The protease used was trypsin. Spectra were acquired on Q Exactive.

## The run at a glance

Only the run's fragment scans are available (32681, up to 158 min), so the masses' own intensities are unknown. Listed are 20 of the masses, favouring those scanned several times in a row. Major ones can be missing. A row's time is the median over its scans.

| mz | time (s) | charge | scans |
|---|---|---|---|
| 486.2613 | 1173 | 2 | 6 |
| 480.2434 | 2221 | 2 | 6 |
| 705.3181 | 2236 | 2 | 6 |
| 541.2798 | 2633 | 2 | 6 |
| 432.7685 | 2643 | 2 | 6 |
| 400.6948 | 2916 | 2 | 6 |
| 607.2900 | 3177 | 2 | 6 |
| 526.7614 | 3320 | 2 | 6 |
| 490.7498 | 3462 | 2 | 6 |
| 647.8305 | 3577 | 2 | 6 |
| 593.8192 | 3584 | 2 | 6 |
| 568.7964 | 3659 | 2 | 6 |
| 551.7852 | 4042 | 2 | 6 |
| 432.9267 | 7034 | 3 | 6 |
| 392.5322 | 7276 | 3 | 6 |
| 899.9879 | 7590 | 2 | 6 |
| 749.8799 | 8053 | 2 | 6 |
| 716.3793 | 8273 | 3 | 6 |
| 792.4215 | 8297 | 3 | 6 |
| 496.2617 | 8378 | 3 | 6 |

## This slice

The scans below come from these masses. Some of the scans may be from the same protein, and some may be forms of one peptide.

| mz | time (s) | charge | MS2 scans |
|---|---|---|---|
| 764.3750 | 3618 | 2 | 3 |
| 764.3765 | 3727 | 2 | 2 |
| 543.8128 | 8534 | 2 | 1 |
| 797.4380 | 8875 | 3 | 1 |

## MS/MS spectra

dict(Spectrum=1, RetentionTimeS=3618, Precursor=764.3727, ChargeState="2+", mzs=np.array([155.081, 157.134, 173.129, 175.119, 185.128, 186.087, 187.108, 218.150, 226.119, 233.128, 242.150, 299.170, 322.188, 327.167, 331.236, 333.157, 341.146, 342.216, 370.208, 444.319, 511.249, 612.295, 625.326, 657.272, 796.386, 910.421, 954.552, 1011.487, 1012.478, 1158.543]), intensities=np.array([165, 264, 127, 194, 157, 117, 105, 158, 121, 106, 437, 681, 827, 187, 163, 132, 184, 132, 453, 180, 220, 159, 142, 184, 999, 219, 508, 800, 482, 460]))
Peaks accounted for: 157.134 a2, 185.128 b2, 186.087 internal NA, 299.170 b3, 333.157 internal NAF, 370.208 b4, 511.249 y4, 612.295 y5, 796.386 y7, 910.421 y8, 1011.487 y9, 1158.543 y10
Proposed sequence: AINAFTNP[Oxidation]ATNSYK
Confidence: 0.75

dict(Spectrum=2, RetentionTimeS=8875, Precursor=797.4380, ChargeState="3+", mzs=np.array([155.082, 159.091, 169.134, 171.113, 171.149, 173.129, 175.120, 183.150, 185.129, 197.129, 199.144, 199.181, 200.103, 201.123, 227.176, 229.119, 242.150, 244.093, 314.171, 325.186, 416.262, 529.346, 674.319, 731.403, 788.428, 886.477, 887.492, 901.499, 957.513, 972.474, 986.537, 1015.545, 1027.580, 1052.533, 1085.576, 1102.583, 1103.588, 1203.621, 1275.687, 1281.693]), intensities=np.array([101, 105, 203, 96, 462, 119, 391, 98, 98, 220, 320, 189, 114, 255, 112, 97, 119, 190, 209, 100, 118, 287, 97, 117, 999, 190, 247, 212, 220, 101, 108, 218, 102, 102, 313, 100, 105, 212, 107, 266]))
Peaks accounted for: 171.113 internal LG, 171.149 a2, 175.120 y1, 185.129 internal IA, 199.144 b2, 199.181 internal II-CO, 201.123 internal DI-CO, 227.176 internal II, 229.119 internal DI, 242.150 internal IQ, 314.171 b3, 416.262 y3, 529.346 y4, 731.403 y6, 788.428 y7, 901.499 y8, 1015.545 y9, 1102.583 y10, 1103.588 y10 isotope, 1203.621 y11
Proposed sequence: VVDFTNTIIIATSNLGSDIIQR
Confidence: 0.99
Probable co-eluting peptide: AGADPVQAAFVQFFK, charge 2, m/z 798.42; its peaks: 200.103 b3, 886.477 y7, 957.513 y8, 1085.576 y9, 1281.693 y11

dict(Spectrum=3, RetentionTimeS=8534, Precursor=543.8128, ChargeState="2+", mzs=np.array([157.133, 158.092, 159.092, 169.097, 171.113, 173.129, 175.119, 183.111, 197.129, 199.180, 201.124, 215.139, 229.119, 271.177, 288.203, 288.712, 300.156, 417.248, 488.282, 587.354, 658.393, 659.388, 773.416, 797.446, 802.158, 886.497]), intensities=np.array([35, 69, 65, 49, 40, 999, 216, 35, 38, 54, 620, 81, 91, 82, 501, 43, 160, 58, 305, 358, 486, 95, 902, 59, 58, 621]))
Peaks accounted for: 158.092 y1-NH3, 171.113 internal AV, 173.129 a2, 175.119 y1, 183.111 b2-H2O, 201.124 b2, 229.119 internal LD, 271.177 y2-NH3, 288.203 y2, 300.156 internal LDA, 417.248 y3, 488.282 y4, 587.354 y5, 658.393 y6, 773.416 y7, 886.497 y8
Proposed sequence: SLLDAVAEIR
Confidence: 0.99

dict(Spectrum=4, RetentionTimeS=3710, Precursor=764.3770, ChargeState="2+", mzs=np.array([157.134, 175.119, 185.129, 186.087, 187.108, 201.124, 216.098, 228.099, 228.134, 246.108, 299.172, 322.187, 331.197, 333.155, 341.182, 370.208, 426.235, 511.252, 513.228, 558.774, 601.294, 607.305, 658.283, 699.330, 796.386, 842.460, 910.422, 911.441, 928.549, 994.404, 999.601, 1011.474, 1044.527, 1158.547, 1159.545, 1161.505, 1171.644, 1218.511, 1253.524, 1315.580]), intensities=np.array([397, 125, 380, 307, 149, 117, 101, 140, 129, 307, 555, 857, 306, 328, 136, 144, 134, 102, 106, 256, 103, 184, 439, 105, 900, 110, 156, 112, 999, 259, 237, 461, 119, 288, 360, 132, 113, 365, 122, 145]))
Peaks accounted for: 157.134 a2, 185.129 b2, 299.172 b3, 333.155 internal NAF, 370.208 b4, 511.252 y4, 601.294 b6-NH3, 796.386 y7, 910.422 y8, 1011.474 y9, 1158.547 y10, 1159.545 y10 isotope
Proposed sequence: AINAFTNP[Oxidation]ATNSYK
Confidence: 0.55

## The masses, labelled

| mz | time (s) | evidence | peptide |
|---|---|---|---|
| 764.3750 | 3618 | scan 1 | AINAFTNP[Oxidation]ATNSYK (uncertain) |
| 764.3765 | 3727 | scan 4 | AINAFTNP[Oxidation]ATNSYK (uncertain) |
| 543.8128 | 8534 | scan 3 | SLLDAVAEIR |
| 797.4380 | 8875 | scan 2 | VVDFTNTIIIATSNLGSDIIQR |